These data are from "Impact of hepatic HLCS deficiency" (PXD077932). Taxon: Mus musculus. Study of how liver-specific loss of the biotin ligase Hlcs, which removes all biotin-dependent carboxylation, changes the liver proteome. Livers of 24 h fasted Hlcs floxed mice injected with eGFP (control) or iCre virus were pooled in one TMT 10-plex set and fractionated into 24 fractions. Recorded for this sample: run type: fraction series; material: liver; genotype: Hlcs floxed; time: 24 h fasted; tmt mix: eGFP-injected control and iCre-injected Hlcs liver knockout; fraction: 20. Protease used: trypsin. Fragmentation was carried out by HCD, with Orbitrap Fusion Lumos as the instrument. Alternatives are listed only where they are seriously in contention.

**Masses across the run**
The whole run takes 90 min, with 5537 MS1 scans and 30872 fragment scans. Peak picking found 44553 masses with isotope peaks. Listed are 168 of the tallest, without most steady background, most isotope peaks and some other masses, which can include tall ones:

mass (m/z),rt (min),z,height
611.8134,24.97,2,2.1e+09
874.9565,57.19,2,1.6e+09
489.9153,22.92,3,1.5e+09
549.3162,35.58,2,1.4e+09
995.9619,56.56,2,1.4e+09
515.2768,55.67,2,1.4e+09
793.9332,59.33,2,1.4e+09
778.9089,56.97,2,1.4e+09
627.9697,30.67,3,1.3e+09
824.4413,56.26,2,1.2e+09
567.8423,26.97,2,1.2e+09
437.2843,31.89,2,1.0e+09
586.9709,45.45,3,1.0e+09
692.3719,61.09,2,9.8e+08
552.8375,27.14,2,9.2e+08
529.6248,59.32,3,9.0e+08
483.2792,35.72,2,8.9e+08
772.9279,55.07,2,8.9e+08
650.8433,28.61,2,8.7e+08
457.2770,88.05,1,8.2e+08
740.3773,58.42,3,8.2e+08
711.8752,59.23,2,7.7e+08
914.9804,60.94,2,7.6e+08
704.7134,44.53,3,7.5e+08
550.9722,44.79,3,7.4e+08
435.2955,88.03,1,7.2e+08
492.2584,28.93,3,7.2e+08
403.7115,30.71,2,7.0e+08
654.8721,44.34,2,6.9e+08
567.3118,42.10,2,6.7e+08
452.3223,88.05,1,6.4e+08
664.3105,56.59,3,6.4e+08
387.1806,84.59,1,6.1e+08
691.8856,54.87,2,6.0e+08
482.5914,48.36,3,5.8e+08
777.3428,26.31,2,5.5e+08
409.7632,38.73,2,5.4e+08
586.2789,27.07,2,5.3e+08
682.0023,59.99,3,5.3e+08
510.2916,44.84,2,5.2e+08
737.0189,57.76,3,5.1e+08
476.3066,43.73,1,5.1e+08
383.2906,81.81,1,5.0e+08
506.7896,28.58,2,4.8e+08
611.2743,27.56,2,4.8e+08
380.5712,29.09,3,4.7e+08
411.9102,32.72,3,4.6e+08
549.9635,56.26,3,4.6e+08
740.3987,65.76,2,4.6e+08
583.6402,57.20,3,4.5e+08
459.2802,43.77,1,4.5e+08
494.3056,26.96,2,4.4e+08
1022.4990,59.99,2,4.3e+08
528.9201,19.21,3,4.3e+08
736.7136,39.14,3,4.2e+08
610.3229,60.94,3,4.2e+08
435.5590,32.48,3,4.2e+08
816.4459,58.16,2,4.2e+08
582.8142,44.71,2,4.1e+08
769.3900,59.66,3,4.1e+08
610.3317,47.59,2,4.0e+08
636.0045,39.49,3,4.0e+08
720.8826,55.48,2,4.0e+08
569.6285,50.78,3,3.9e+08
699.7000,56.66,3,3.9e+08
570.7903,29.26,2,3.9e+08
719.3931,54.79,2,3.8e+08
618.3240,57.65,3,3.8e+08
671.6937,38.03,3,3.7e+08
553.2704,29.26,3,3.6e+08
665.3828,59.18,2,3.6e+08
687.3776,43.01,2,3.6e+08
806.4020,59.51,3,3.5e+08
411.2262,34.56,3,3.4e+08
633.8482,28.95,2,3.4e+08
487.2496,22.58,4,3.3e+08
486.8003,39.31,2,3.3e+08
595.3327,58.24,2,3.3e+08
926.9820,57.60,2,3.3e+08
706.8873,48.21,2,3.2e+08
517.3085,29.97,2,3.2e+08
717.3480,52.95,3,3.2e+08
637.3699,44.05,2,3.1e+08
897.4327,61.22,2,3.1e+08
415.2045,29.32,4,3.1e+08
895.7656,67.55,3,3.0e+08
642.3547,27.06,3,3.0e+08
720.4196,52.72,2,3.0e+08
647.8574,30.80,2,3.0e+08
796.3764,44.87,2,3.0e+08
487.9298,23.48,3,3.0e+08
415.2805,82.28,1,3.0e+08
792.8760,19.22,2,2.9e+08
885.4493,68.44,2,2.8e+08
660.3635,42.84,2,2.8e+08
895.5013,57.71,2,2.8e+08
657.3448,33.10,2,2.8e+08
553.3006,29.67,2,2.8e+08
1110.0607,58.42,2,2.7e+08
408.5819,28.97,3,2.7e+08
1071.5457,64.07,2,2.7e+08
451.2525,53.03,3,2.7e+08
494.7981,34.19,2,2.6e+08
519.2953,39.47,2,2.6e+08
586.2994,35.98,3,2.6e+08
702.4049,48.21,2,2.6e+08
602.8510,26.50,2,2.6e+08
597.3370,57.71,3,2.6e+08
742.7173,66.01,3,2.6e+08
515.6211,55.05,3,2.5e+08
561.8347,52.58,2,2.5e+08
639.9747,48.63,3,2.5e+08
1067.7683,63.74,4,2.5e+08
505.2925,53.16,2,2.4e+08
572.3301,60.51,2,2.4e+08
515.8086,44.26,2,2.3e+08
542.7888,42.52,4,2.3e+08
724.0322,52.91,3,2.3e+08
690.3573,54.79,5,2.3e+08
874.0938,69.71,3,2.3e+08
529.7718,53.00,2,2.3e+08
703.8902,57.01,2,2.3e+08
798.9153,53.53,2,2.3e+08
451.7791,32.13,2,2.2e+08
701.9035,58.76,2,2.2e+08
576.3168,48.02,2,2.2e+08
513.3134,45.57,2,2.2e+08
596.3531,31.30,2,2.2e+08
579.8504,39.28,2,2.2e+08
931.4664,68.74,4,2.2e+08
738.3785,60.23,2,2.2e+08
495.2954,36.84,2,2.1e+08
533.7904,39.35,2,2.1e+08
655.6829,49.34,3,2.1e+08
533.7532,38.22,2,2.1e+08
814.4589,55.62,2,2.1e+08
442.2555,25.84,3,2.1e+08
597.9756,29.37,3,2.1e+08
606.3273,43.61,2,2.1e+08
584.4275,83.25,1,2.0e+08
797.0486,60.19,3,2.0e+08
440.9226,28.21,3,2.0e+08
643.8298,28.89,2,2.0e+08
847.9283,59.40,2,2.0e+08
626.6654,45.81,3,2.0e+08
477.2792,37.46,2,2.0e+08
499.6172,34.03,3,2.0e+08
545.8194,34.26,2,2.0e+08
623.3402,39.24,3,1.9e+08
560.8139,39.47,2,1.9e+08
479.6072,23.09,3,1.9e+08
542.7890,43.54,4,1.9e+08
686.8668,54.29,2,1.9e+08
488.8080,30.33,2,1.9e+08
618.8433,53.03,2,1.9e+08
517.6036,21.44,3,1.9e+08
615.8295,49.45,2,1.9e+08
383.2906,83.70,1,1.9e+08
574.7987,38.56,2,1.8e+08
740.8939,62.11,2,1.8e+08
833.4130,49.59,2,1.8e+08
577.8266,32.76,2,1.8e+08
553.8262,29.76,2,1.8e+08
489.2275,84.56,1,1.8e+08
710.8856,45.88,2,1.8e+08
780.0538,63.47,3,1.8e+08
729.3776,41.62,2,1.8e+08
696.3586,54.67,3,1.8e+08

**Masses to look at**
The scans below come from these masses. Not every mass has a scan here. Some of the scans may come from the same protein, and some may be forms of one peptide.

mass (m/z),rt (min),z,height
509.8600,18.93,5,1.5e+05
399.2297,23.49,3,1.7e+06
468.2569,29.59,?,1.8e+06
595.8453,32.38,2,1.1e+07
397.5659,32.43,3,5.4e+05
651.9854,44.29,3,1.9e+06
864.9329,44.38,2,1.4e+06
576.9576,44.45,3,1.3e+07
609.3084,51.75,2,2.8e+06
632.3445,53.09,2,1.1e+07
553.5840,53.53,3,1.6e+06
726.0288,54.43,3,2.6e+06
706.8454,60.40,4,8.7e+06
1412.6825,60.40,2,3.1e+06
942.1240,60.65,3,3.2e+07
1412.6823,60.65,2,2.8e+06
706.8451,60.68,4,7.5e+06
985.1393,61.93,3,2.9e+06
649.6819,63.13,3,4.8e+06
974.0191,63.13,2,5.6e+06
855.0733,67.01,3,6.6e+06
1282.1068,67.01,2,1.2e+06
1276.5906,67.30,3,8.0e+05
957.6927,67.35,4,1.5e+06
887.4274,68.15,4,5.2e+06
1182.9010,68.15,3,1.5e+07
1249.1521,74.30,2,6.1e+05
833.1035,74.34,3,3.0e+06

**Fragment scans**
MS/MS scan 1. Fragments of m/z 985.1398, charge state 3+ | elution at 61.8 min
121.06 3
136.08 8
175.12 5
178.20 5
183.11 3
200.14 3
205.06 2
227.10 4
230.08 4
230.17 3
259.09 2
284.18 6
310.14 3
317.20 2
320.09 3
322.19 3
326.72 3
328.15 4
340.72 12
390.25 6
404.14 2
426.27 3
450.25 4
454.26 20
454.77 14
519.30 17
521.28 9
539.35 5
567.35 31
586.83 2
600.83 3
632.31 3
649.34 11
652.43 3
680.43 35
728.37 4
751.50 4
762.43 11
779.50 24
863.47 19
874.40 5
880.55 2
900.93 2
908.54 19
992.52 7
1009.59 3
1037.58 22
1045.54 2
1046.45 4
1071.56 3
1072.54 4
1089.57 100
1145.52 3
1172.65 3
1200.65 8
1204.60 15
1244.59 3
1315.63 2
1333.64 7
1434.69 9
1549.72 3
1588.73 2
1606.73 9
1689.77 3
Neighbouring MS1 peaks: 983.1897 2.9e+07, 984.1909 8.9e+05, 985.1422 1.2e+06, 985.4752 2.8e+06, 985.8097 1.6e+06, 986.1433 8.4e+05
Top candidate: [+229.1629]-SHLLVEEYM[+15.9949]GDTEDPETLQAQFR
Est. probability: 99%
Protein: Pyrethroid hydrolase Ces2a (Ces2a, Q8QZR3)
Ion assignments: 175.12 [y(1)], 322.19 [y(2)], 450.25 [y(3)], 521.28 [y(4)], 649.34 [y(5)], 762.43 [y(6)], 863.47 [y(7)], 992.52 [y(8)], 1089.57 [y(9)], 1204.60 [y(10)], 1333.64 [y(11)], 1434.69 [y(12)], 1549.72 [y(13)], 1606.73 [y(14)], 317.20 [b(1)], 454.26 [b(2)], 567.35 [b(3)], 284.18 [b(3)^2+], 680.43 [b(4)], 340.72 [b(4)^2+], 779.50 [b(5)], 390.25 [b(5)^2+], 908.54 [b(6)], 454.77 [b(6)^2+], 1037.58 [b(7)], 519.30 [b(7)^2+], 1200.65 [b(8)], 600.83 [b(8)^2+], 632.31 [y(5)-17], 1071.56 [y(9)-18], 1072.54 [y(9)-17], 1315.63 [y(11)-18], 1588.73 [y(14)-18], 1689.77 [y(15)-64], 426.27 [a(2)], 539.35 [a(3)], 652.43 [a(4)], 751.50 [a(5)], 880.55 [a(6)], 1009.59 [a(7)], 1172.65 [a(8)], 205.06 [int(M[+15.9949]G)], 227.10 [int(PE)], 259.09 [int(EE)], 310.14 [int(PET-18)], 320.09 [int(M[+15.9949]GD)], 328.15 [int(PET)], 136.08 [Imm-Y], 230.17 [cleaved tag]

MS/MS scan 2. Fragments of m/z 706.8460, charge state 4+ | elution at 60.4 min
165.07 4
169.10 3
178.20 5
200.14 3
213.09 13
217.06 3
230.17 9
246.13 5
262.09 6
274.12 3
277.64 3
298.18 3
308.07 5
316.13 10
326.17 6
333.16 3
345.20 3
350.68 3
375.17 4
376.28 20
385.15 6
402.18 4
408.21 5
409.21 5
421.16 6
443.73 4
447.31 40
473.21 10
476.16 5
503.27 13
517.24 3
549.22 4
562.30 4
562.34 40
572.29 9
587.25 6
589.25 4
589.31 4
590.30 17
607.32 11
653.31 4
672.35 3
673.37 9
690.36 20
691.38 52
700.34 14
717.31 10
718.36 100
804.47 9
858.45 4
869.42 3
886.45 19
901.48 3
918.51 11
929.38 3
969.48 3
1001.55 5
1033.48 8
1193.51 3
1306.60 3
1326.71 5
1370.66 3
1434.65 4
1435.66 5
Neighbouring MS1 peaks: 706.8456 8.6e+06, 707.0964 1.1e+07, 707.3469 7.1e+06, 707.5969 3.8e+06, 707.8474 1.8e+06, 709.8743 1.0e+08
Top candidate: [+229.1629]-DGTSQPAM[+15.9949]C[+57.0215]LQPDIM[+15.9949]NLEDAK[+229.1629]
Est. probability: 99%
Protein: Pyrethroid hydrolase Ces2a (Ces2a, Q8QZR3)
Ion assignments: 376.28 [y(1)], 447.31 [y(2)], 562.34 [y(3)], 691.38 [y(4)], 804.47 [y(5)], 918.51 [y(6)], 345.20 [b(1)], 503.27 [b(3)], 590.30 [b(4)], 718.36 [b(5)], 886.45 [b(7)], 1033.48 [b(8)], 1193.51 [b(9)], 1306.60 [b(10)], 1434.65 [b(11)], 673.37 [y(4)-18], 901.48 [y(6)-17], 1001.55 [y(7)-64], 1326.71 [y(10)-64], 572.29 [b(4)-18], 700.34 [b(5)-18], 869.42 [b(7)-17], 969.48 [b(8)-64], 1370.66 [b(11)-64], 562.30 [a(4)], 690.36 [a(5)], 858.45 [a(7)], 169.10 [int(PA)], 213.09 [int(PD)], 246.13 [int(C[+57.0215]L-28)], 262.09 [int(M[+15.9949]N)], 274.12 [int(C[+57.0215]L)], 308.07 [int(M[+15.9949]C[+57.0215])], 316.13 [int(PAM[+15.9949])], 326.17 [int(PDI)], 375.17 [int(IM[+15.9949]N)], 402.18 [int(C[+57.0215]LQ)], 421.16 [int(M[+15.9949]C[+57.0215]L)], 473.21 [int(PDIM[+15.9949])], 476.16 [int(PAM[+15.9949]C[+57.0215])], 549.22 [int(M[+15.9949]C[+57.0215]LQ)], 587.25 [int(PDIM[+15.9949]N)], 589.25 [int(PAM[+15.9949]C[+57.0215]L)], 717.31 [int(PAM[+15.9949]C[+57.0215]LQ)], 230.17 [cleaved tag], 1435.66 [b(11) iso1]

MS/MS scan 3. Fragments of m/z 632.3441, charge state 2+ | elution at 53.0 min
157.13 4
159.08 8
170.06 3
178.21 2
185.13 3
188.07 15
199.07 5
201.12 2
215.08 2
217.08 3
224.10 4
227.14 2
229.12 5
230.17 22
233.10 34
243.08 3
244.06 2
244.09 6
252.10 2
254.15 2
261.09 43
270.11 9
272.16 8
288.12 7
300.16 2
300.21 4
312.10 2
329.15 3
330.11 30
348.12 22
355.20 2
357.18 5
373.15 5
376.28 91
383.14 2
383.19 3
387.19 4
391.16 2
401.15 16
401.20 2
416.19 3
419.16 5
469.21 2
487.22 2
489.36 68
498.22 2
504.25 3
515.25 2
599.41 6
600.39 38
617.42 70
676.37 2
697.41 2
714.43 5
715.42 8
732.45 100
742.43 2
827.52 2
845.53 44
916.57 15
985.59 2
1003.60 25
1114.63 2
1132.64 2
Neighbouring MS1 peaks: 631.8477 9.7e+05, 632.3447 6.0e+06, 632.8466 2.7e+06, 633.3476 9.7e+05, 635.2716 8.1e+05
Top candidate: MESALDQLK[+229.1629]
Est. probability: 99%
Protein: Transaldolase (Taldo1, Q93092)
Ion assignments: 376.28 [y(1)], 489.36 [y(2)], 617.42 [y(3)], 732.45 [y(4)], 845.53 [y(5)], 916.57 [y(6)], 1003.60 [y(7)], 1132.64 [y(8)], 261.09 [b(2)], 348.12 [b(3)], 419.16 [b(4)], 599.41 [y(3)-18], 600.39 [y(3)-17], 714.43 [y(4)-18], 715.42 [y(4)-17], 827.52 [y(5)-18], 985.59 [y(7)-18], 1114.63 [y(8)-18], 243.08 [b(2)-18], 330.11 [b(3)-18], 401.15 [b(4)-18], 233.10 [a(2)], 391.16 [a(4)], 157.13 [int(AL-28)], 159.08 [int(SA)], 185.13 [int(AL)], 199.07 [int(ES-18)], 201.12 [int(LD-28)], 217.08 [int(ES)], 229.12 [int(LD)], 244.09 [int(DQ)], 254.15 [int(SAL-18)], 270.11 [int(ESA-18)], 272.16 [int(SAL)], 288.12 [int(ESA)], 300.16 [int(ALD)], 357.18 [int(LDQ)], 387.19 [int(SALD)], 401.20 [int(ESAL)], 230.17 [cleaved tag]

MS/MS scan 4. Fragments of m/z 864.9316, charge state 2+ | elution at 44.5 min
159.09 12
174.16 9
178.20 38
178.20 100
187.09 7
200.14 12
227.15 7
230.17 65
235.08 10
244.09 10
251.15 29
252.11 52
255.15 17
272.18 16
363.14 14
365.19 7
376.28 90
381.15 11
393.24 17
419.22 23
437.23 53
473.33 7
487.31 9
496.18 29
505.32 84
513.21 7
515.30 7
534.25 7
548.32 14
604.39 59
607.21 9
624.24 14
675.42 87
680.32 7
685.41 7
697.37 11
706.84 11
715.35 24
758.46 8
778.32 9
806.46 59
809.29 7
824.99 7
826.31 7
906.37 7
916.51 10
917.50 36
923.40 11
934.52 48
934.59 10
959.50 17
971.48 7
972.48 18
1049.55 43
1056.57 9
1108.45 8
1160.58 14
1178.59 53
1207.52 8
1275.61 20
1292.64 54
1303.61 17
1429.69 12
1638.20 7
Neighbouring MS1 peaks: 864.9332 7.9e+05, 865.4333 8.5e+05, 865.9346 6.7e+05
Top candidate: WLHNEDQMAVEK[+229.1629]
Est. probability: 99%
Protein: Transaldolase (Taldo1, Q93092)
Ion assignments: 376.28 [y(1)], 505.32 [y(2)], 604.39 [y(3)], 675.42 [y(4)], 806.46 [y(5)], 934.52 [y(6)], 1049.55 [y(7)], 1178.59 [y(8)], 1292.64 [y(9)], 1429.69 [y(10)], 715.35 [y(10)^2+], 437.23 [b(3)], 680.32 [b(5)], 923.40 [b(7)], 487.31 [y(2)-18], 916.51 [y(6)-18], 917.50 [y(6)-17], 1160.58 [y(8)-18], 1275.61 [y(9)-17], 706.84 [y(10)-17^2+], 419.22 [b(3)-18], 534.25 [b(4)-17], 778.32 [b(6)-17], 906.37 [b(7)-17], 1108.45 [b(9)-17], 1207.52 [b(10)-17], 272.18 [a(2)], 244.09 [int(NE)], 251.15 [int(LH)], 252.11 [int(HN)], 363.14 [int(HNE-18)], 365.19 [int(LHN)], 381.15 [int(HNE)], 496.18 [int(HNED)], 159.09 [Imm-W], 230.17 [cleaved tag]

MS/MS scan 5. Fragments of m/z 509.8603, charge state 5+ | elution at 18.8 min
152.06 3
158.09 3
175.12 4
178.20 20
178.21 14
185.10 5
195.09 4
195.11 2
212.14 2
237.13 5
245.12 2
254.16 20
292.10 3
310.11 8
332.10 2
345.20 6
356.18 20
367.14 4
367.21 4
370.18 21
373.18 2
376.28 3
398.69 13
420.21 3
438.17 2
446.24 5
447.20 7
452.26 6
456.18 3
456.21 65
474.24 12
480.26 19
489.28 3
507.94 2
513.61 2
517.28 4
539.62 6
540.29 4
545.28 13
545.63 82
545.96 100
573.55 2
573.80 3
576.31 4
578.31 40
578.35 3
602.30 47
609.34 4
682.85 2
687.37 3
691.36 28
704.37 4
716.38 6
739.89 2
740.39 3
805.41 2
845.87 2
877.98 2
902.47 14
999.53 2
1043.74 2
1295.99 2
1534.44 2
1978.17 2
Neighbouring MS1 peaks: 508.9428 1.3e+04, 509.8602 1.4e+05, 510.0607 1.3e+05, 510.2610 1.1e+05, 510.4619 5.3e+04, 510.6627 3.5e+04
Top candidate: [+229.1629]-DEAGHGDPRPEPRPTQSVQSR
Est. probability: 99%
Protein: Serine/threonine-protein kinase TAO3 (Taok3, Q8BYC6)
Ion assignments: 175.12 [y(1)], 489.28 [y(4)], 576.31 [y(5)], 704.37 [y(6)], 805.41 [y(7)], 902.47 [y(8)], 578.31 [y(10)^2+], 691.36 [y(12)^2+], 545.63 [y(14)^3+], 345.20 [b(1)], 474.24 [b(2)], 545.28 [b(3)], 602.30 [b(4)], 370.18 [b(5)^2+], 398.69 [b(6)^2+], 456.21 [b(7)^2+], 158.09 [y(1)-17], 245.12 [y(2)-17], 373.18 [y(3)-17], 682.85 [y(12)-17^2+], 447.20 [b(7)-18^2+], 446.24 [a(2)], 517.28 [a(3)], 195.09 [int(GH)], 254.16 [int(PR)], 310.11 [int(HGD)], 367.14 [int(GHGD)], 452.26 [int(PRPT)], 480.26 [int(PRPE)], 545.96 [y(14)^3+ iso1]

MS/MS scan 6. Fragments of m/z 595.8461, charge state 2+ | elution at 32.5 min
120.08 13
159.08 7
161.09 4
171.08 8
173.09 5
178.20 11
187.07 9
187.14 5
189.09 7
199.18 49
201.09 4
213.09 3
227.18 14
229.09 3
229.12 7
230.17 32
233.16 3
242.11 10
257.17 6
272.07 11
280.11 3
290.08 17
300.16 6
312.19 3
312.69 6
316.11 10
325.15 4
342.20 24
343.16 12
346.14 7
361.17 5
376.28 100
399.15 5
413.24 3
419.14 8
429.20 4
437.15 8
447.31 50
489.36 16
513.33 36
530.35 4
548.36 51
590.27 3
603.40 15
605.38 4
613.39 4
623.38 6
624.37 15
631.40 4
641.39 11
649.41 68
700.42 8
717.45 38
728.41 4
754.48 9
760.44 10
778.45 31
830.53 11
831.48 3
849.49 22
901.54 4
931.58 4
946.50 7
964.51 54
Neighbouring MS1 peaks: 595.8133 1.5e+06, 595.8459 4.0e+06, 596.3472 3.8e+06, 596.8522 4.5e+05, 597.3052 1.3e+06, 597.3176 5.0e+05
Top candidate: LIDAETTAK[+229.1629]
Est. probability: 99%
Protein: Triokinase/FMN cyclase (Tkfc, Q8VC30)
Ion assignments: 376.28 [y(1)], 447.31 [y(2)], 548.36 [y(3)], 649.41 [y(4)], 778.45 [y(5)], 849.49 [y(6)], 964.51 [y(7)], 227.18 [b(2)], 342.20 [b(3)], 413.24 [b(4)], 530.35 [y(3)-18], 631.40 [y(4)-18], 760.44 [y(5)-18], 831.48 [y(6)-18], 946.50 [y(7)-18], 199.18 [a(2)], 159.08 [int(DA-28)], 173.09 [int(TA)], 187.07 [int(DA)], 201.09 [int(AE)], 229.12 [int(ID)], 300.16 [int(IDA)], 316.11 [int(DAE)], 429.20 [int(IDAE)], 230.17 [cleaved tag]

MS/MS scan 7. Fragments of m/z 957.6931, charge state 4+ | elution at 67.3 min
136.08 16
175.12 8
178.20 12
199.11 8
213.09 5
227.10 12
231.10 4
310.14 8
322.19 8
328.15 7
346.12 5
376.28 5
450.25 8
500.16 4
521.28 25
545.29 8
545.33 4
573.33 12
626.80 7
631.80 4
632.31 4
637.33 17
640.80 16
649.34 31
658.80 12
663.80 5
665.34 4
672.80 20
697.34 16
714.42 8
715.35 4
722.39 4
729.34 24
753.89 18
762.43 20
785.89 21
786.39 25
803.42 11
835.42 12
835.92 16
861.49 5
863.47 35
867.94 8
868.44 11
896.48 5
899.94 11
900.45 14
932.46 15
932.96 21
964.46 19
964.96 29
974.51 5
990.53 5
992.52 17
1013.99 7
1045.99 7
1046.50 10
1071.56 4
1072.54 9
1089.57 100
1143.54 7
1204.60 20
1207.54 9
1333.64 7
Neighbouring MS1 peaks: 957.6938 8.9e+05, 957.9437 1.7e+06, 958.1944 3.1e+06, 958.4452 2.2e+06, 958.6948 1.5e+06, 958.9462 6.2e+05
Against scan 1, the neutral mass is about 874.35 Da heavier. Recurring here: scan 1's y(4), y(5), y(6), y(7), y(8), y(9), y(10) and y(11).
Top candidate: [+229.1629]-M[+15.9949]M[+15.9949]LPPEC[+57.0215]SHLLVEEYMGDTEDPETLQAQFR
Est. probability: 99%
Protein: Pyrethroid hydrolase Ces2a (Ces2a, Q8QZR3)
Ion assignments: 175.12 [y(1)], 322.19 [y(2)], 450.25 [y(3)], 521.28 [y(4)], 649.34 [y(5)], 762.43 [y(6)], 863.47 [y(7)], 992.52 [y(8)], 1089.57 [y(9)], 545.29 [y(9)^2+], 1204.60 [y(10)], 1333.64 [y(11)], 637.33 [b(3)], 1207.54 [b(8)], 672.80 [b(9)^2+], 729.34 [b(10)^2+], 785.89 [b(11)^2+], 835.42 [b(12)^2+], 899.94 [b(13)^2+], 964.46 [b(14)^2+], 1045.99 [b(15)^2+], 632.31 [y(5)-17], 974.51 [y(8)-18], 1071.56 [y(9)-18], 1072.54 [y(9)-17], 658.80 [y(11)-17^2+], 573.33 [b(3)-64], 896.48 [b(6)-64], 1143.54 [b(8)-64], 663.80 [b(9)-18^2+], 199.11 [int(PE-28)], 213.09 [int(DP)], 227.10 [int(PE)], 231.10 [int(TE)], 310.14 [int(PET-18)], 328.15 [int(PET)], 346.12 [int(DTE)], 136.08 [Imm-Y], 786.39 [b(11)^2+ iso1], 835.92 [b(12)^2+ iso1], 900.45 [b(13)^2+ iso1], 964.96 [b(14)^2+ iso1], 1046.50 [b(15)^2+ iso1]

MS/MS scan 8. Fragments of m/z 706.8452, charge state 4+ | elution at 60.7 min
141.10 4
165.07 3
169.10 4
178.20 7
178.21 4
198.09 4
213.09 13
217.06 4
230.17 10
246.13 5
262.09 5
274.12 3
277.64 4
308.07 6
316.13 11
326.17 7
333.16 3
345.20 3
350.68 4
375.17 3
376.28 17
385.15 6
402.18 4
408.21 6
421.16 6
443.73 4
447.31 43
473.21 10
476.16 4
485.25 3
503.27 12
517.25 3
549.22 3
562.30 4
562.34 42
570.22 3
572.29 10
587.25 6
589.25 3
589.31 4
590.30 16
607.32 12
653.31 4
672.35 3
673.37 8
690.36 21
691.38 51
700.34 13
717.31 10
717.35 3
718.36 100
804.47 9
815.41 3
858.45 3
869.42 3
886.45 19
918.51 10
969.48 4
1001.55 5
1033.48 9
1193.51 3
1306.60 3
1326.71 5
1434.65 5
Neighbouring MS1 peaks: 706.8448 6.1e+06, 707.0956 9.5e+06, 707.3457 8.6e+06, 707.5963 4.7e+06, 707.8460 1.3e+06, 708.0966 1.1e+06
The same precursor as scan 2 and at about the same time. Recurring here: that scan's b(10), b(11), y(1), y(2), y(3), y(4), y(5) and y(6).
Top candidate: [+229.1629]-DGTSQPAM[+15.9949]C[+57.0215]LQPDIM[+15.9949]NLEDAK[+229.1629]
Est. probability: 99%
Protein: Pyrethroid hydrolase Ces2a (Ces2a, Q8QZR3)
Ion assignments: 376.28 [y(1)], 447.31 [y(2)], 562.34 [y(3)], 691.38 [y(4)], 804.47 [y(5)], 918.51 [y(6)], 345.20 [b(1)], 503.27 [b(3)], 590.30 [b(4)], 718.36 [b(5)], 815.41 [b(6)], 886.45 [b(7)], 1033.48 [b(8)], 1193.51 [b(9)], 1306.60 [b(10)], 1434.65 [b(11)], 673.37 [y(4)-18], 1001.55 [y(7)-64], 1326.71 [y(10)-64], 485.25 [b(3)-18], 572.29 [b(4)-18], 700.34 [b(5)-18], 869.42 [b(7)-17], 969.48 [b(8)-64], 562.30 [a(4)], 690.36 [a(5)], 858.45 [a(7)], 141.10 [int(PA-28)], 169.10 [int(PA)], 213.09 [int(PD)], 246.13 [int(C[+57.0215]L-28)], 262.09 [int(M[+15.9949]N)], 274.12 [int(C[+57.0215]L)], 308.07 [int(M[+15.9949]C[+57.0215])], 316.13 [int(PAM[+15.9949])], 326.17 [int(PDI)], 375.17 [int(IM[+15.9949]N)], 402.18 [int(C[+57.0215]LQ)], 421.16 [int(M[+15.9949]C[+57.0215]L)], 473.21 [int(PDIM[+15.9949])], 476.16 [int(PAM[+15.9949]C[+57.0215])], 549.22 [int(M[+15.9949]C[+57.0215]LQ)], 587.25 [int(PDIM[+15.9949]N)], 589.25 [int(PAM[+15.9949]C[+57.0215]L)], 717.31 [int(PAM[+15.9949]C[+57.0215]LQ)], 230.17 [cleaved tag]

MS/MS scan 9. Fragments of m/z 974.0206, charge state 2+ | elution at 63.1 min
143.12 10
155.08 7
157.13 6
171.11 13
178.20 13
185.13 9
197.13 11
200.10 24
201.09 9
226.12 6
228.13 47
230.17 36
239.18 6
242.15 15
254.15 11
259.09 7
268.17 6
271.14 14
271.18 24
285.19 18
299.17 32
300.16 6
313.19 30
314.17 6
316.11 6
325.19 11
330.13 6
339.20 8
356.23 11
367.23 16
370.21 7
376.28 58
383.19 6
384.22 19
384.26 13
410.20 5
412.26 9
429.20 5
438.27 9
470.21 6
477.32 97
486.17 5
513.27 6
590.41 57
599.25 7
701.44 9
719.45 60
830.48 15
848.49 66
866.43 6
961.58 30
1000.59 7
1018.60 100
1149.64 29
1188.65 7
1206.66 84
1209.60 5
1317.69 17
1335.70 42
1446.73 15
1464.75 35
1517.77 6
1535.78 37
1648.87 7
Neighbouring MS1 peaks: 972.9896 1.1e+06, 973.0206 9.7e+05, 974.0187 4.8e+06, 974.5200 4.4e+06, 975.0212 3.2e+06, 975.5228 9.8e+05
Top candidate: VAGALAEEGMGLEEITK[+229.1629]
Est. probability: 99%
Protein: Triokinase/FMN cyclase (Tkfc, Q8VC30)
Ion assignments: 376.28 [y(1)], 477.32 [y(2)], 590.41 [y(3)], 719.45 [y(4)], 848.49 [y(5)], 961.58 [y(6)], 1018.60 [y(7)], 1149.64 [y(8)], 1206.66 [y(9)], 1335.70 [y(10)], 1464.75 [y(11)], 1535.78 [y(12)], 1648.87 [y(13)], 171.11 [b(2)], 228.13 [b(3)], 299.17 [b(4)], 412.26 [b(5)], 701.44 [y(4)-18], 830.48 [y(5)-18], 1000.59 [y(7)-18], 1188.65 [y(9)-18], 1317.69 [y(10)-18], 1446.73 [y(11)-18], 1517.77 [y(12)-18], 143.12 [a(2)], 271.18 [a(4)], 384.26 [a(5)], 157.13 [int(AL-28)], 185.13 [int(AL)], 200.10 [int(AGA)], 201.09 [int(AE)], 242.15 [int(GAL)], 259.09 [int(EE)], 300.16 [int(GLE)], 313.19 [int(AGAL)], 314.17 [int(LAE)], 316.11 [int(EEG)], 330.13 [int(AEE)], 429.20 [int(GLEE)], 230.17 [cleaved tag]

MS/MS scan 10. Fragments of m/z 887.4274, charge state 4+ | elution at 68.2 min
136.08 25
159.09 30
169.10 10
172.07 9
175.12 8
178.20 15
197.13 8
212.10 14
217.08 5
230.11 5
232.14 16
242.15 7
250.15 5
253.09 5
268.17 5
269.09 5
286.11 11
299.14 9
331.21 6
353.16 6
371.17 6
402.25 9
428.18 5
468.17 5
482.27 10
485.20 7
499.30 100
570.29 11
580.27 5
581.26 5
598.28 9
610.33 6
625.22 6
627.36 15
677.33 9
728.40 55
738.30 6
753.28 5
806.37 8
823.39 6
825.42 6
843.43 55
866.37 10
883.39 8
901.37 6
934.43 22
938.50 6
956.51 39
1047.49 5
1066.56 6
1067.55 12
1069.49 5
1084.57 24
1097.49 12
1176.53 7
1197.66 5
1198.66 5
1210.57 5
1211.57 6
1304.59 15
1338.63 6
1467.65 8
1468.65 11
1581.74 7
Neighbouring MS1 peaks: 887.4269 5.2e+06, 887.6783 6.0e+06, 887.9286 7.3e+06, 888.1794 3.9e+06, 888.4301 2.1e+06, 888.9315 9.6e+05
Top candidate: NGNPNSEGLPSWPVLDHDEQYLQLDTQPAVGR
Est. probability: 90%
Protein: Pyrethroid hydrolase Ces2a (Ces2a, Q8QZR3)
Ion assignments: 175.12 [y(1)], 232.14 [y(2)], 331.21 [y(3)], 402.25 [y(4)], 499.30 [y(5)], 250.15 [y(5)^2+], 627.36 [y(6)], 728.40 [y(7)], 843.43 [y(8)], 956.51 [y(9)], 1084.57 [y(10)], 1197.66 [y(11)], 172.07 [b(2)], 286.11 [b(3)], 883.39 [b(9)], 482.27 [y(5)-17], 610.33 [y(6)-17], 825.42 [y(8)-18], 938.50 [y(9)-18], 1066.56 [y(10)-18], 1067.55 [y(10)-17], 269.09 [b(3)-17], 753.28 [b(8)-17], 866.37 [b(9)-17], 169.10 [int(PA)], 197.13 [int(PV)], 212.10 [int(NP)], 217.08 [int(SE)], 230.11 [int(TQ)], 242.15 [int(LQ)], 253.09 [int(DH)], 268.17 [int(GLP)], 299.14 [int(PNS)], 353.16 [int(PSW-18)], 371.17 [int(PSW)], 428.18 [int(PNSE)], 485.20 [int(PNSEG)], 598.28 [int(PNSEGL)], 677.33 [int(PVLDHD)], 136.08 [Imm-Y], 159.09 [Imm-W], 1198.66 [y(11) iso1]

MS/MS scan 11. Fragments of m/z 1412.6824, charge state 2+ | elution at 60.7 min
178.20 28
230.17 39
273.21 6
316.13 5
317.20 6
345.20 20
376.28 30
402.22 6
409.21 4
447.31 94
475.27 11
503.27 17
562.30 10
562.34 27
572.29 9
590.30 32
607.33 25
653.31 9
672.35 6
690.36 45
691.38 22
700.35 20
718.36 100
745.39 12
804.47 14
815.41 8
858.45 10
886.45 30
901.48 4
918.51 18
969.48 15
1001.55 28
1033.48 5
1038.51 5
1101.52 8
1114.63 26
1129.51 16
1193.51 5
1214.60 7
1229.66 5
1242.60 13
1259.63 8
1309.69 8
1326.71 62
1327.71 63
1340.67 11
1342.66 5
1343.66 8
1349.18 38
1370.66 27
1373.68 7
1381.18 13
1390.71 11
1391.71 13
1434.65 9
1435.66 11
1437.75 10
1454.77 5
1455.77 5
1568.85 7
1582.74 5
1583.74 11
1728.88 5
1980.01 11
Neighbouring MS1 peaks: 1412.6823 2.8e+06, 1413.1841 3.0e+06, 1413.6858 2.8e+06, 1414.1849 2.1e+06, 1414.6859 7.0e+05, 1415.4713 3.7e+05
Same neutral mass as scan 8, in a different charge state and at about the same time. Shared peaks include scan 8's b(9), b(11), y(1), y(2), y(3), y(4), y(5) and y(6).
Top candidate: [+229.1629]-DGTSQPAM[+15.9949]C[+57.0215]LQPDIM[+15.9949]NLEDAK[+229.1629]
Est. probability: 99%
Protein: Pyrethroid hydrolase Ces2a (Ces2a, Q8QZR3)
Ion assignments: 376.28 [y(1)], 447.31 [y(2)], 562.34 [y(3)], 691.38 [y(4)], 804.47 [y(5)], 918.51 [y(6)], 1390.71 [y(10)], 345.20 [b(1)], 402.22 [b(2)], 503.27 [b(3)], 590.30 [b(4)], 718.36 [b(5)], 815.41 [b(6)], 886.45 [b(7)], 1033.48 [b(8)], 1193.51 [b(9)], 1434.65 [b(11)], 901.48 [y(6)-17], 1001.55 [y(7)-64], 1114.63 [y(8)-64], 1229.66 [y(9)-64], 1326.71 [y(10)-64], 1373.68 [y(10)-17], 1454.77 [y(11)-64], 572.29 [b(4)-18], 700.35 [b(5)-18], 969.48 [b(8)-64], 1129.51 [b(9)-64], 1242.60 [b(10)-64], 1370.66 [b(11)-64], 1582.74 [b(13)-64], 317.20 [a(1)], 475.27 [a(3)], 562.30 [a(4)], 690.36 [a(5)], 858.45 [a(7)], 316.13 [int(PAM[+15.9949])], 230.17 [cleaved tag], 1327.71 [y(10)-64 iso1], 1391.71 [y(10) iso1], 1435.66 [b(11) iso1], 1455.77 [y(11)-64 iso1]

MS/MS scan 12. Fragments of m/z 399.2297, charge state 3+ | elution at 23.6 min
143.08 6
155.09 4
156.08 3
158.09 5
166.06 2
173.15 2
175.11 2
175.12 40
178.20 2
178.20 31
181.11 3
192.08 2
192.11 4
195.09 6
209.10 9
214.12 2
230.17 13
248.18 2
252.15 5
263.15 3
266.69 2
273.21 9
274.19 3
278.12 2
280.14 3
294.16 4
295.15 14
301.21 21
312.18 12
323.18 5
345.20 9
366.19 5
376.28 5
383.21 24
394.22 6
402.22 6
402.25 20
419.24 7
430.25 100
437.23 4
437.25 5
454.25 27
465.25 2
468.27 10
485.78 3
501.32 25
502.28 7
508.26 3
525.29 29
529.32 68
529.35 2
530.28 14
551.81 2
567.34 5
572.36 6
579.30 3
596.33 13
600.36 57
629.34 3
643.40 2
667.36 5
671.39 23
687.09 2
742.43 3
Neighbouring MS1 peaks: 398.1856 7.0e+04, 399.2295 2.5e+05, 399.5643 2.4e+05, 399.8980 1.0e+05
Top candidate: [+229.1629]-AEVAAAAAHR
Est. probability: 99%
Protein: Ubiquitin-like modifier-activating enzyme 7 (Uba7, Q9DBK7)
Ion assignments: 175.12 [y(1)], 312.18 [y(2)], 383.21 [y(3)], 192.11 [y(3)^2+], 454.25 [y(4)], 525.29 [y(5)], 263.15 [y(5)^2+], 596.33 [y(6)], 667.36 [y(7)], 301.21 [b(1)], 430.25 [b(2)], 529.32 [b(3)], 600.36 [b(4)], 671.39 [b(5)], 742.43 [b(6)], 158.09 [y(1)-17], 295.15 [y(2)-17], 366.19 [y(3)-17], 437.23 [y(4)-17], 508.26 [y(5)-17], 579.30 [y(6)-17], 502.28 [b(9)-18^2+], 273.21 [a(1)], 402.25 [a(2)], 501.32 [a(3)], 572.36 [a(4)], 643.40 [a(5)], 143.08 [int(AA)], 181.11 [int(AH-28)], 209.10 [int(AH)], 214.12 [int(AAA)], 280.14 [int(AAH)], 230.17 [cleaved tag]

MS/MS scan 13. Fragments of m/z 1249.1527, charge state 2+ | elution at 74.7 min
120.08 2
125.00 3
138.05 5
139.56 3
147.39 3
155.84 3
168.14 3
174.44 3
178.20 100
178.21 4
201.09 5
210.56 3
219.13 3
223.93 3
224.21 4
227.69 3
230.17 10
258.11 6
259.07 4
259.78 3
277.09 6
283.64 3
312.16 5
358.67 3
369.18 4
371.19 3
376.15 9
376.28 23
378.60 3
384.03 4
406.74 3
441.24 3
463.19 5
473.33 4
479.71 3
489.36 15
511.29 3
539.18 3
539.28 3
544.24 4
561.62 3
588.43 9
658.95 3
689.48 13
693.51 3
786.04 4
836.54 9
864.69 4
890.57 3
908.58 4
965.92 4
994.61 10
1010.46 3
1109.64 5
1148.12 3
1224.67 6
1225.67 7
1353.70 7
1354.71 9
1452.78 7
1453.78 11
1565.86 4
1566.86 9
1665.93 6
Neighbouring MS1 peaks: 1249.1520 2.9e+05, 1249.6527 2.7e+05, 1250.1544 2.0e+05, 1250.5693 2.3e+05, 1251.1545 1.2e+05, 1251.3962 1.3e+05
Top candidate: AEGISVEM[+15.9949]VIVEDDSAFTVLK[+229.1629]
Est. probability: 99%
Protein: Triokinase/FMN cyclase (Tkfc, Q8VC30)
Ion assignments: 376.28 [y(1)], 489.36 [y(2)], 588.43 [y(3)], 689.48 [y(4)], 836.54 [y(5)], 994.61 [y(7)], 1109.64 [y(8)], 1224.67 [y(9)], 1353.70 [y(10)], 1452.78 [y(11)], 1565.86 [y(12)], 201.09 [b(2)], 258.11 [b(3)], 371.19 [b(4)], 539.28 [b(6)-18], 376.15 [int(VEM[+15.9949])], 463.19 [int(SVEM[+15.9949])], 120.08 [Imm-F], 230.17 [cleaved tag], 1225.67 [y(9) iso1], 1354.71 [y(10) iso1], 1453.78 [y(11) iso1]

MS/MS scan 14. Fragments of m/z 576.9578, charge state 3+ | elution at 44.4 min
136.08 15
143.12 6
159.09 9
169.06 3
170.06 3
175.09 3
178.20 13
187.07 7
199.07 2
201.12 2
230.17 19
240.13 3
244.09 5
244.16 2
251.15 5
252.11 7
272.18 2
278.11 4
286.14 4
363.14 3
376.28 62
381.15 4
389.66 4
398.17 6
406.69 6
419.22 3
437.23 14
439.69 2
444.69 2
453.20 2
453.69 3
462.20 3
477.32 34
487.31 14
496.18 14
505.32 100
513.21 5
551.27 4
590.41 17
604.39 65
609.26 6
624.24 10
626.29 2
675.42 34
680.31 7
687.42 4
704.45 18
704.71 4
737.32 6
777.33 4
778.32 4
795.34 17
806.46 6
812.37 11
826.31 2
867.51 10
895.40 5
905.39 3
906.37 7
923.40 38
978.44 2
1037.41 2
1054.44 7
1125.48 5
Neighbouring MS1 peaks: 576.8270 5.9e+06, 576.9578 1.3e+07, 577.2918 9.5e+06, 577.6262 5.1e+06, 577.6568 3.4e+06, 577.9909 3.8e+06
Same neutral mass as scan 4, at another charge and at about the same time. Recurring here: that scan's b(3), b(5), b(7), y(1), y(2), y(3), y(4) and y(5).
Top candidate: WLHNEDQMAVEK[+229.1629]
Est. probability: 99%
Protein: Transaldolase (Taldo1, Q93092)
Ion assignments: 376.28 [y(1)], 505.32 [y(2)], 604.39 [y(3)], 675.42 [y(4)], 806.46 [y(5)], 437.23 [b(3)], 551.27 [b(4)], 680.31 [b(5)], 795.34 [b(6)], 398.17 [b(6)^2+], 923.40 [b(7)], 462.20 [b(7)^2+], 1054.44 [b(8)], 1125.48 [b(9)], 487.31 [y(2)-18], 244.16 [y(2)-18^2+], 419.22 [b(3)-18], 777.33 [b(6)-18], 778.32 [b(6)-17], 389.66 [b(6)-17^2+], 905.39 [b(7)-18], 906.37 [b(7)-17], 453.20 [b(7)-18^2+], 453.69 [b(7)-17^2+], 1037.41 [b(8)-17], 272.18 [a(2)], 895.40 [a(7)], 244.09 [int(NE)], 251.15 [int(LH)], 252.11 [int(HN)], 363.14 [int(HNE-18)], 381.15 [int(HNE)], 496.18 [int(HNED)], 159.09 [Imm-W], 230.17 [cleaved tag]

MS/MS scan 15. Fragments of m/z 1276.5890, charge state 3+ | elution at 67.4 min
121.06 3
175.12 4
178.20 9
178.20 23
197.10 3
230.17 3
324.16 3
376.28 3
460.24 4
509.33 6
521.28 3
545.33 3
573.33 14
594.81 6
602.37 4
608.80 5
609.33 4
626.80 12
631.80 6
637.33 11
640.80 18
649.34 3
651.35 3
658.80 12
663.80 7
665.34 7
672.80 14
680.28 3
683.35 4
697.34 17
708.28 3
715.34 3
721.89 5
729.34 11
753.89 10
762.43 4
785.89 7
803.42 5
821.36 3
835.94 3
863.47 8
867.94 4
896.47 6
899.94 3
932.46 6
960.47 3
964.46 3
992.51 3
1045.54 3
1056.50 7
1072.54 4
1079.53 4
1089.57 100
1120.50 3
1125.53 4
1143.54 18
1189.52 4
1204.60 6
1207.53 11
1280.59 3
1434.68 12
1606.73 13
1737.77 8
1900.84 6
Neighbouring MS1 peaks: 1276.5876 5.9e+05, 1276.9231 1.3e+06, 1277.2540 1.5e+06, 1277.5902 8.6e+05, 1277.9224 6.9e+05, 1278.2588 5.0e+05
The same neutral mass as scan 7, at another charge and at about the same time. The peaks in common include that scan's y(1), y(4), y(5), y(6), y(7), y(8), y(9) and y(10).
Top candidate: [+229.1629]-M[+15.9949]M[+15.9949]LPPEC[+57.0215]SHLLVEEYMGDTEDPETLQAQFR
Est. probability: 99%
Protein: Pyrethroid hydrolase Ces2a (Ces2a, Q8QZR3)
Ion assignments: 175.12 [y(1)], 521.28 [y(4)], 649.34 [y(5)], 762.43 [y(6)], 863.47 [y(7)], 992.51 [y(8)], 1089.57 [y(9)], 1204.60 [y(10)], 1434.68 [y(12)], 1606.73 [y(14)], 1737.77 [y(15)], 1900.84 [y(16)], 637.33 [b(3)], 960.47 [b(6)], 1120.50 [b(7)], 1207.53 [b(8)], 672.80 [b(9)^2+], 729.34 [b(10)^2+], 785.89 [b(11)^2+], 899.94 [b(13)^2+], 964.46 [b(14)^2+], 1072.54 [y(9)-17], 658.80 [y(11)-17^2+], 460.24 [b(2)-64], 573.33 [b(3)-64], 896.47 [b(6)-64], 1056.50 [b(7)-64], 1143.54 [b(8)-64], 1189.52 [b(8)-18], 1280.59 [b(9)-64], 663.80 [b(9)-18^2+], 609.33 [a(3)], 324.16 [int(PPE)], 708.28 [int(PPEC[+57.0215]SH)], 230.17 [cleaved tag]

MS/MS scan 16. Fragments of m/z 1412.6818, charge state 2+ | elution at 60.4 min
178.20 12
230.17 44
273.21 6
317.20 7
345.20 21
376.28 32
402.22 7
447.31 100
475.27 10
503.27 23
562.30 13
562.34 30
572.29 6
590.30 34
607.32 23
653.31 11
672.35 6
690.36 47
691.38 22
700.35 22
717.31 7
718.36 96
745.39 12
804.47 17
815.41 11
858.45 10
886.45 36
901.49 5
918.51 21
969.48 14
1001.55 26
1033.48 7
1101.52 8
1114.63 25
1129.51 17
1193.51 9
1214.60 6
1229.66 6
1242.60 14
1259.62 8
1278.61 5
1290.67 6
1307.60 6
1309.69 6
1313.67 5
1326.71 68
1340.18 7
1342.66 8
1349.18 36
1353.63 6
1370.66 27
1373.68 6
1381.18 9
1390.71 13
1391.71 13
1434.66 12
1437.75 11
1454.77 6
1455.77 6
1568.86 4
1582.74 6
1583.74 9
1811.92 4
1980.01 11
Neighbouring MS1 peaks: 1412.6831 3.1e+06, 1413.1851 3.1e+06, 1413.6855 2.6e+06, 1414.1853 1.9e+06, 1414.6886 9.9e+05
The same precursor as scan 11 and at about the same time. Recurring here: scan 11's b(11), y(1), y(2), y(3), y(4), y(5), y(6) and y(10).
Top candidate: [+229.1629]-DGTSQPAM[+15.9949]C[+57.0215]LQPDIM[+15.9949]NLEDAK[+229.1629]
Est. probability: 99%
Protein: Pyrethroid hydrolase Ces2a (Ces2a, Q8QZR3)
Ion assignments: 376.28 [y(1)], 447.31 [y(2)], 562.34 [y(3)], 691.38 [y(4)], 804.47 [y(5)], 918.51 [y(6)], 1390.71 [y(10)], 345.20 [b(1)], 402.22 [b(2)], 503.27 [b(3)], 590.30 [b(4)], 718.36 [b(5)], 815.41 [b(6)], 886.45 [b(7)], 1033.48 [b(8)], 1193.51 [b(9)], 1434.66 [b(11)], 901.49 [y(6)-17], 1001.55 [y(7)-64], 1114.63 [y(8)-64], 1229.66 [y(9)-64], 1326.71 [y(10)-64], 1373.68 [y(10)-17], 1454.77 [y(11)-64], 572.29 [b(4)-18], 700.35 [b(5)-18], 969.48 [b(8)-64], 1129.51 [b(9)-64], 1242.60 [b(10)-64], 1370.66 [b(11)-64], 1582.74 [b(13)-64], 317.20 [a(1)], 475.27 [a(3)], 562.30 [a(4)], 690.36 [a(5)], 858.45 [a(7)], 717.31 [int(PAM[+15.9949]C[+57.0215]LQ)], 230.17 [cleaved tag], 1391.71 [y(10) iso1], 1455.77 [y(11)-64 iso1], 1583.74 [b(13)-64 iso1]

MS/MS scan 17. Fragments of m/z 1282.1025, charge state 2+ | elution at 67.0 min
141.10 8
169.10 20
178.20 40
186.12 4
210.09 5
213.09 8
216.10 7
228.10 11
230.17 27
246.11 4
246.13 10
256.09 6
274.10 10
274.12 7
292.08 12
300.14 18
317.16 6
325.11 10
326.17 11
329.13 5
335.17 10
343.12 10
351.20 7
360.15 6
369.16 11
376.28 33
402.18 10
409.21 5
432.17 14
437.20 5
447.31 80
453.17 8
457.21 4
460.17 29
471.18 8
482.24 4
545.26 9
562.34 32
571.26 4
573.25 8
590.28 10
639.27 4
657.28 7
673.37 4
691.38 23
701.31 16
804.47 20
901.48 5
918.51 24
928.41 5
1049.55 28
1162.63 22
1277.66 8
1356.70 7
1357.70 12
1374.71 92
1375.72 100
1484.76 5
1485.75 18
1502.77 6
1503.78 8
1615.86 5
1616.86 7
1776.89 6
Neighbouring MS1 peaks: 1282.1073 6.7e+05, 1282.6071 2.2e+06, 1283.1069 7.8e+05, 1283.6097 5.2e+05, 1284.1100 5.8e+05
Against scan 16, the neutral mass is about 261.16 Da lighter. The peaks in common include scan 16's y(1), y(2), y(3), y(4), y(5) and y(6).
Top candidate: DGTSQPAMC[+57.0215]LQPDIMNLEDAK[+229.1629]
Est. probability: 99%
Protein: Pyrethroid hydrolase Ces2a (Ces2a, Q8QZR3)
Ion assignments: 376.28 [y(1)], 447.31 [y(2)], 562.34 [y(3)], 691.38 [y(4)], 804.47 [y(5)], 918.51 [y(6)], 1049.55 [y(7)], 1162.63 [y(8)], 1277.66 [y(9)], 1374.71 [y(10)], 1502.77 [y(11)], 1615.86 [y(12)], 274.10 [b(3)], 657.28 [b(7)], 673.37 [y(4)-18], 901.48 [y(6)-17], 1356.70 [y(10)-18], 1357.70 [y(10)-17], 1484.76 [y(11)-18], 1485.75 [y(11)-17], 256.09 [b(3)-18], 343.12 [b(4)-18], 471.18 [b(5)-18], 639.27 [b(7)-18], 246.11 [a(3)], 141.10 [int(PA-28)], 169.10 [int(PA)], 213.09 [int(PD)], 216.10 [int(SQ)], 246.13 [int(C[+57.0215]L-28)], 274.12 [int(C[+57.0215]L)], 292.08 [int(MC[+57.0215])], 300.14 [int(PAM)], 326.17 [int(PDI)], 402.18 [int(C[+57.0215]LQ)], 457.21 [int(PDIM)], 460.17 [int(PAMC[+57.0215])], 571.26 [int(PDIMN)], 573.25 [int(PAMC[+57.0215]L)], 701.31 [int(PAMC[+57.0215]LQ)], 230.17 [cleaved tag], 1375.72 [y(10) iso1], 1503.78 [y(11) iso1], 1616.86 [y(12) iso1]

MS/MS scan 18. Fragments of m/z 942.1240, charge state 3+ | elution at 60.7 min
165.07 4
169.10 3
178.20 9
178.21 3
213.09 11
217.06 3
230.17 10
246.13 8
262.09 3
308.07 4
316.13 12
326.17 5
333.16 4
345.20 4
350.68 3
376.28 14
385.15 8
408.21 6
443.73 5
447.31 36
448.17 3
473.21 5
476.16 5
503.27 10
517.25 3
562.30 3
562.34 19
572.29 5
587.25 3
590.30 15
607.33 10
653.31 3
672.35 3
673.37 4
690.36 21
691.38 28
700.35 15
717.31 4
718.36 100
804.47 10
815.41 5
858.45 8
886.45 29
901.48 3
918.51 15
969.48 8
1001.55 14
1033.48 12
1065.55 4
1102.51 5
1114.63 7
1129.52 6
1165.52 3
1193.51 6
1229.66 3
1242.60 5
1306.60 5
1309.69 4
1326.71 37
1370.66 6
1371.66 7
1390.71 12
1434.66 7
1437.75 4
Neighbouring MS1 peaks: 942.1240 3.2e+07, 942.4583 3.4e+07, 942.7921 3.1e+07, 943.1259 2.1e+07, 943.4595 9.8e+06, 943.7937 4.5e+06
The same neutral mass as scan 11, at another charge and at about the same time. The peaks in common include that scan's b(11), y(1), y(2), y(3), y(4), y(5), y(6) and y(10).
Top candidate: [+229.1629]-DGTSQPAM[+15.9949]C[+57.0215]LQPDIM[+15.9949]NLEDAK[+229.1629]
Est. probability: 99%
Protein: Pyrethroid hydrolase Ces2a (Ces2a, Q8QZR3)
Ion assignments: 376.28 [y(1)], 447.31 [y(2)], 562.34 [y(3)], 691.38 [y(4)], 804.47 [y(5)], 918.51 [y(6)], 1065.55 [y(7)], 1390.71 [y(10)], 345.20 [b(1)], 503.27 [b(3)], 590.30 [b(4)], 718.36 [b(5)], 815.41 [b(6)], 886.45 [b(7)], 1033.48 [b(8)], 1193.51 [b(9)], 1306.60 [b(10)], 1434.66 [b(11)], 673.37 [y(4)-18], 901.48 [y(6)-17], 1001.55 [y(7)-64], 1114.63 [y(8)-64], 1229.66 [y(9)-64], 1326.71 [y(10)-64], 572.29 [b(4)-18], 700.35 [b(5)-18], 969.48 [b(8)-64], 1129.52 [b(9)-64], 1242.60 [b(10)-64], 1370.66 [b(11)-64], 562.30 [a(4)], 690.36 [a(5)], 858.45 [a(7)], 1165.52 [a(9)], 169.10 [int(PA)], 213.09 [int(PD)], 262.09 [int(M[+15.9949]N)], 308.07 [int(M[+15.9949]C[+57.0215])], 316.13 [int(PAM[+15.9949])], 326.17 [int(PDI)], 473.21 [int(PDIM[+15.9949])], 476.16 [int(PAM[+15.9949]C[+57.0215])], 587.25 [int(PDIM[+15.9949]N)], 717.31 [int(PAM[+15.9949]C[+57.0215]LQ)], 230.17 [cleaved tag], 1371.66 [b(11)-64 iso1]

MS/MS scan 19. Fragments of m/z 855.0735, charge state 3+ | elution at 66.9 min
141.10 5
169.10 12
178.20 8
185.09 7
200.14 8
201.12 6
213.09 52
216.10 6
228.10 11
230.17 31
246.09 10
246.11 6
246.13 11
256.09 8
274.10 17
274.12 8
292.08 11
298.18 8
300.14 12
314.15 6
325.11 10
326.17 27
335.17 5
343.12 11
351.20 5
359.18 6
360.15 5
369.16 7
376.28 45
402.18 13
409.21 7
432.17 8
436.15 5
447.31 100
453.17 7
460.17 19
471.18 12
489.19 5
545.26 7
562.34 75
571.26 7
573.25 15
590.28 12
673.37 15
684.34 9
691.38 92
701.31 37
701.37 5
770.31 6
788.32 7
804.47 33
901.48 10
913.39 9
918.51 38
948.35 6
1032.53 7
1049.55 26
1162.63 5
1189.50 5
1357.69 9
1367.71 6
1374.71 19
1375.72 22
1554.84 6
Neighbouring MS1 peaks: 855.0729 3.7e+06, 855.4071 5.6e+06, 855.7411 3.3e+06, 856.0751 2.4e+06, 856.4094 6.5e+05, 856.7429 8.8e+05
The same neutral mass as scan 17, in a different charge state and at about the same time. Shared peaks include scan 17's y(2), y(3), y(4), y(5), y(6), y(7), y(8) and y(10).
Top candidate: DGTSQPAMC[+57.0215]LQPDIMNLEDAK[+229.1629]
Est. probability: 99%
Protein: Pyrethroid hydrolase Ces2a (Ces2a, Q8QZR3)
Ion assignments: 376.28 [y(1)], 447.31 [y(2)], 562.34 [y(3)], 691.38 [y(4)], 804.47 [y(5)], 918.51 [y(6)], 1049.55 [y(7)], 1162.63 [y(8)], 1374.71 [y(10)], 274.10 [b(3)], 489.19 [b(5)], 788.32 [b(8)], 948.35 [b(9)], 1189.50 [b(11)], 673.37 [y(4)-18], 901.48 [y(6)-17], 1032.53 [y(7)-17], 1357.69 [y(10)-17], 256.09 [b(3)-18], 343.12 [b(4)-18], 471.18 [b(5)-18], 770.31 [b(8)-18], 246.11 [a(3)], 141.10 [int(PA-28)], 169.10 [int(PA)], 185.09 [int(PD-28)], 213.09 [int(PD)], 216.10 [int(SQ)], 246.09 [int(MN)], 246.13 [int(C[+57.0215]L-28)], 274.12 [int(C[+57.0215]L)], 292.08 [int(MC[+57.0215])], 300.14 [int(PAM)], 326.17 [int(PDI)], 359.18 [int(IMN)], 402.18 [int(C[+57.0215]LQ)], 460.17 [int(PAMC[+57.0215])], 571.26 [int(PDIMN)], 573.25 [int(PAMC[+57.0215]L)], 684.34 [int(PDIMNL)], 701.31 [int(PAMC[+57.0215]LQ)], 230.17 [cleaved tag], 1375.72 [y(10) iso1]

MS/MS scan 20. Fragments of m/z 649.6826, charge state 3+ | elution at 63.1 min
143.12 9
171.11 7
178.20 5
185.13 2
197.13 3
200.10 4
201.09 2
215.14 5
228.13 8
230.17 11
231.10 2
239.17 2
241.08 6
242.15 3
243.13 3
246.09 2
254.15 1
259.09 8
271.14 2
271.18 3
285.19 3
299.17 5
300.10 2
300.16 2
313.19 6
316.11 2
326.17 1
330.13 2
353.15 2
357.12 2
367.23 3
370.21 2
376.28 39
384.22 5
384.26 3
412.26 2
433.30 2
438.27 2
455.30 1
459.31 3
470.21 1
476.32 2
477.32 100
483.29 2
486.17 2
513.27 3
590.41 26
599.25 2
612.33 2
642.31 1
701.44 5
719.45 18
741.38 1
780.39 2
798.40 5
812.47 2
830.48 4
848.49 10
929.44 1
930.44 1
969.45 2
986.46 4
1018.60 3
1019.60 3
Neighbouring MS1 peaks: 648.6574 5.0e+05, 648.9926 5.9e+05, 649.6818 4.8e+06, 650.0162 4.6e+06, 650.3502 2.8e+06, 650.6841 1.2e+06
Same neutral mass as scan 9, in a different charge state and at about the same time. Recurring here: scan 9's b(4), b(5), y(1), y(2), y(3), y(4), y(5) and y(7).
Top candidate: VAGALAEEGMGLEEITK[+229.1629]
Est. probability: 99%
Protein: Triokinase/FMN cyclase (Tkfc, Q8VC30)
Ion assignments: 376.28 [y(1)], 477.32 [y(2)], 239.17 [y(2)^2+], 590.41 [y(3)], 719.45 [y(4)], 848.49 [y(5)], 1018.60 [y(7)], 171.11 [b(2)], 228.13 [b(3)], 299.17 [b(4)], 412.26 [b(5)], 483.29 [b(6)], 612.33 [b(7)], 741.38 [b(8)], 798.40 [b(9)], 929.44 [b(10)], 986.46 [b(11)], 459.31 [y(2)-18], 701.44 [y(4)-18], 830.48 [y(5)-18], 780.39 [b(9)-18], 143.12 [a(2)], 271.18 [a(4)], 384.26 [a(5)], 455.30 [a(6)], 185.13 [int(AL)], 197.13 [int(IT-18)], 200.10 [int(AGA)], 201.09 [int(AE)], 215.14 [int(IT)], 231.10 [int(EE-28)], 241.08 [int(EE-18)], 242.15 [int(GAL)], 243.13 [int(LE)], 246.09 [int(GMG)], 259.09 [int(EE)], 300.16 [int(GLE)], 313.19 [int(AGAL)], 316.11 [int(EEG)], 330.13 [int(AEE)], 230.17 [cleaved tag], 930.44 [b(10) iso1], 1019.60 [y(7) iso1]

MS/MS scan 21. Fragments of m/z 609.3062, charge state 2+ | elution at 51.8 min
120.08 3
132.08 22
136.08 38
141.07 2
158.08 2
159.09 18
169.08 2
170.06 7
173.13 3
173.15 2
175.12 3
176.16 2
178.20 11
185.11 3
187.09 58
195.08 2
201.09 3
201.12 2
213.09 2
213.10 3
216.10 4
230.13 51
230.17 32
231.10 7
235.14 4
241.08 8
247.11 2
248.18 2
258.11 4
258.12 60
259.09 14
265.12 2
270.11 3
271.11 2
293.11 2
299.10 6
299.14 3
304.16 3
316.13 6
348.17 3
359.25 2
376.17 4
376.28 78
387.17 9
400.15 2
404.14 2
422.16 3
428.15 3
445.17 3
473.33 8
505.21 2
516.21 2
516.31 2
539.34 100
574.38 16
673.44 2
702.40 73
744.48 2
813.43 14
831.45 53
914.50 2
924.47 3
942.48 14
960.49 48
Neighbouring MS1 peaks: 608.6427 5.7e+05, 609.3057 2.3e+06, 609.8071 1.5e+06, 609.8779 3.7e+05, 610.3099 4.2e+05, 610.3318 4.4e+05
Top candidate: AWEEYYK[+229.1629]
Est. probability: 95%
Protein: Far upstream element-binding protein 1 (Fubp1, Q91WJ8) (or a close relative)
Ion assignments: 376.28 [y(1)], 539.34 [y(2)], 702.40 [y(3)], 831.45 [y(4)], 960.49 [y(5)], 258.12 [b(2)], 387.17 [b(3)], 516.21 [b(4)], 359.25 [y(1)-17], 813.43 [y(4)-18], 942.48 [y(5)-18], 230.13 [a(2)], 231.10 [int(EE-28)], 241.08 [int(EE-18)], 259.09 [int(EE)], 265.12 [int(EY-28)], 293.11 [int(EY)], 316.13 [int(WE)], 404.14 [int(EEY-18)], 422.16 [int(EEY)], 445.17 [int(WEE)], 136.08 [Imm-Y], 159.09 [Imm-W], 230.17 [cleaved tag]

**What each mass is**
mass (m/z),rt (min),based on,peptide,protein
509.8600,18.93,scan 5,[+229.1629]-DEAGHGDPRPEPRPTQSVQSR,Taok3
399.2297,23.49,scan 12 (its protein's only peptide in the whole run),[+229.1629]-AEVAAAAAHR,Uba7 (rests on one peptide)
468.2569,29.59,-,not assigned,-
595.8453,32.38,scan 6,LIDAETTAK[+229.1629],Tkfc
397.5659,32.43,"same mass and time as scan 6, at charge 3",LIDAETTAK[+229.1629],Tkfc
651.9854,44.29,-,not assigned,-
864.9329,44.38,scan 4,WLHNEDQMAVEK[+229.1629],Taldo1
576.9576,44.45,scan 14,WLHNEDQMAVEK[+229.1629],Taldo1
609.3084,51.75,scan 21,AWEEYYK[+229.1629],Fubp1 (or a close relative)
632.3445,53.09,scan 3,MESALDQLK[+229.1629],Taldo1
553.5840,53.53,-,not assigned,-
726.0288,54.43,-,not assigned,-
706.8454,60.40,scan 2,[+229.1629]-DGTSQPAM[+15.9949]C[+57.0215]LQPDIM[+15.9949]NLEDAK[+229.1629],Ces2a
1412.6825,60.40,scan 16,[+229.1629]-DGTSQPAM[+15.9949]C[+57.0215]LQPDIM[+15.9949]NLEDAK[+229.1629],Ces2a
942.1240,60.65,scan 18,[+229.1629]-DGTSQPAM[+15.9949]C[+57.0215]LQPDIM[+15.9949]NLEDAK[+229.1629],Ces2a
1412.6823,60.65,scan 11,[+229.1629]-DGTSQPAM[+15.9949]C[+57.0215]LQPDIM[+15.9949]NLEDAK[+229.1629],Ces2a
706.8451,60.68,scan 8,[+229.1629]-DGTSQPAM[+15.9949]C[+57.0215]LQPDIM[+15.9949]NLEDAK[+229.1629],Ces2a
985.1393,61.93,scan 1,[+229.1629]-SHLLVEEYM[+15.9949]GDTEDPETLQAQFR,Ces2a
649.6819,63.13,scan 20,VAGALAEEGMGLEEITK[+229.1629],Tkfc
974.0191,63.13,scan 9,VAGALAEEGMGLEEITK[+229.1629],Tkfc
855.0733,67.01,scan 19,DGTSQPAMC[+57.0215]LQPDIMNLEDAK[+229.1629],Ces2a
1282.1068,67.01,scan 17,DGTSQPAMC[+57.0215]LQPDIMNLEDAK[+229.1629],Ces2a
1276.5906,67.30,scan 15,[+229.1629]-M[+15.9949]M[+15.9949]LPPEC[+57.0215]SHLLVEEYMGDTEDPETLQAQFR,Ces2a
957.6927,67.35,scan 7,[+229.1629]-M[+15.9949]M[+15.9949]LPPEC[+57.0215]SHLLVEEYMGDTEDPETLQAQFR,Ces2a
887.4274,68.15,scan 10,NGNPNSEGLPSWPVLDHDEQYLQLDTQPAVGR,Ces2a
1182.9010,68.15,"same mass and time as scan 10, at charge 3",NGNPNSEGLPSWPVLDHDEQYLQLDTQPAVGR,Ces2a
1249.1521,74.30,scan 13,AEGISVEM[+15.9949]VIVEDDSAFTVLK[+229.1629],Tkfc
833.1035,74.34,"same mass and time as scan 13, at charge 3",AEGISVEM[+15.9949]VIVEDDSAFTVLK[+229.1629],Tkfc

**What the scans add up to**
- Scans 1, 2, 7, 8, 10, 11, 15, 16, 17, 18 and 19: 4 peptides of Pyrethroid hydrolase Ces2a (Ces2a, Q8QZR3). These scans cover residues 87-107, 378-407 and 496-527 of its 558 residues.
- Scans 3, 4 and 14: 2 peptides of Transaldolase (Taldo1, Q93092). These scans cover residues 11-19 and 296-307 of its 337 residues.
- Scans 6, 9, 13 and 20: 3 peptides of Triokinase/FMN cyclase (Tkfc, Q8VC30). These scans cover residues 127-147, 163-179 and 326-334 of its 578 residues.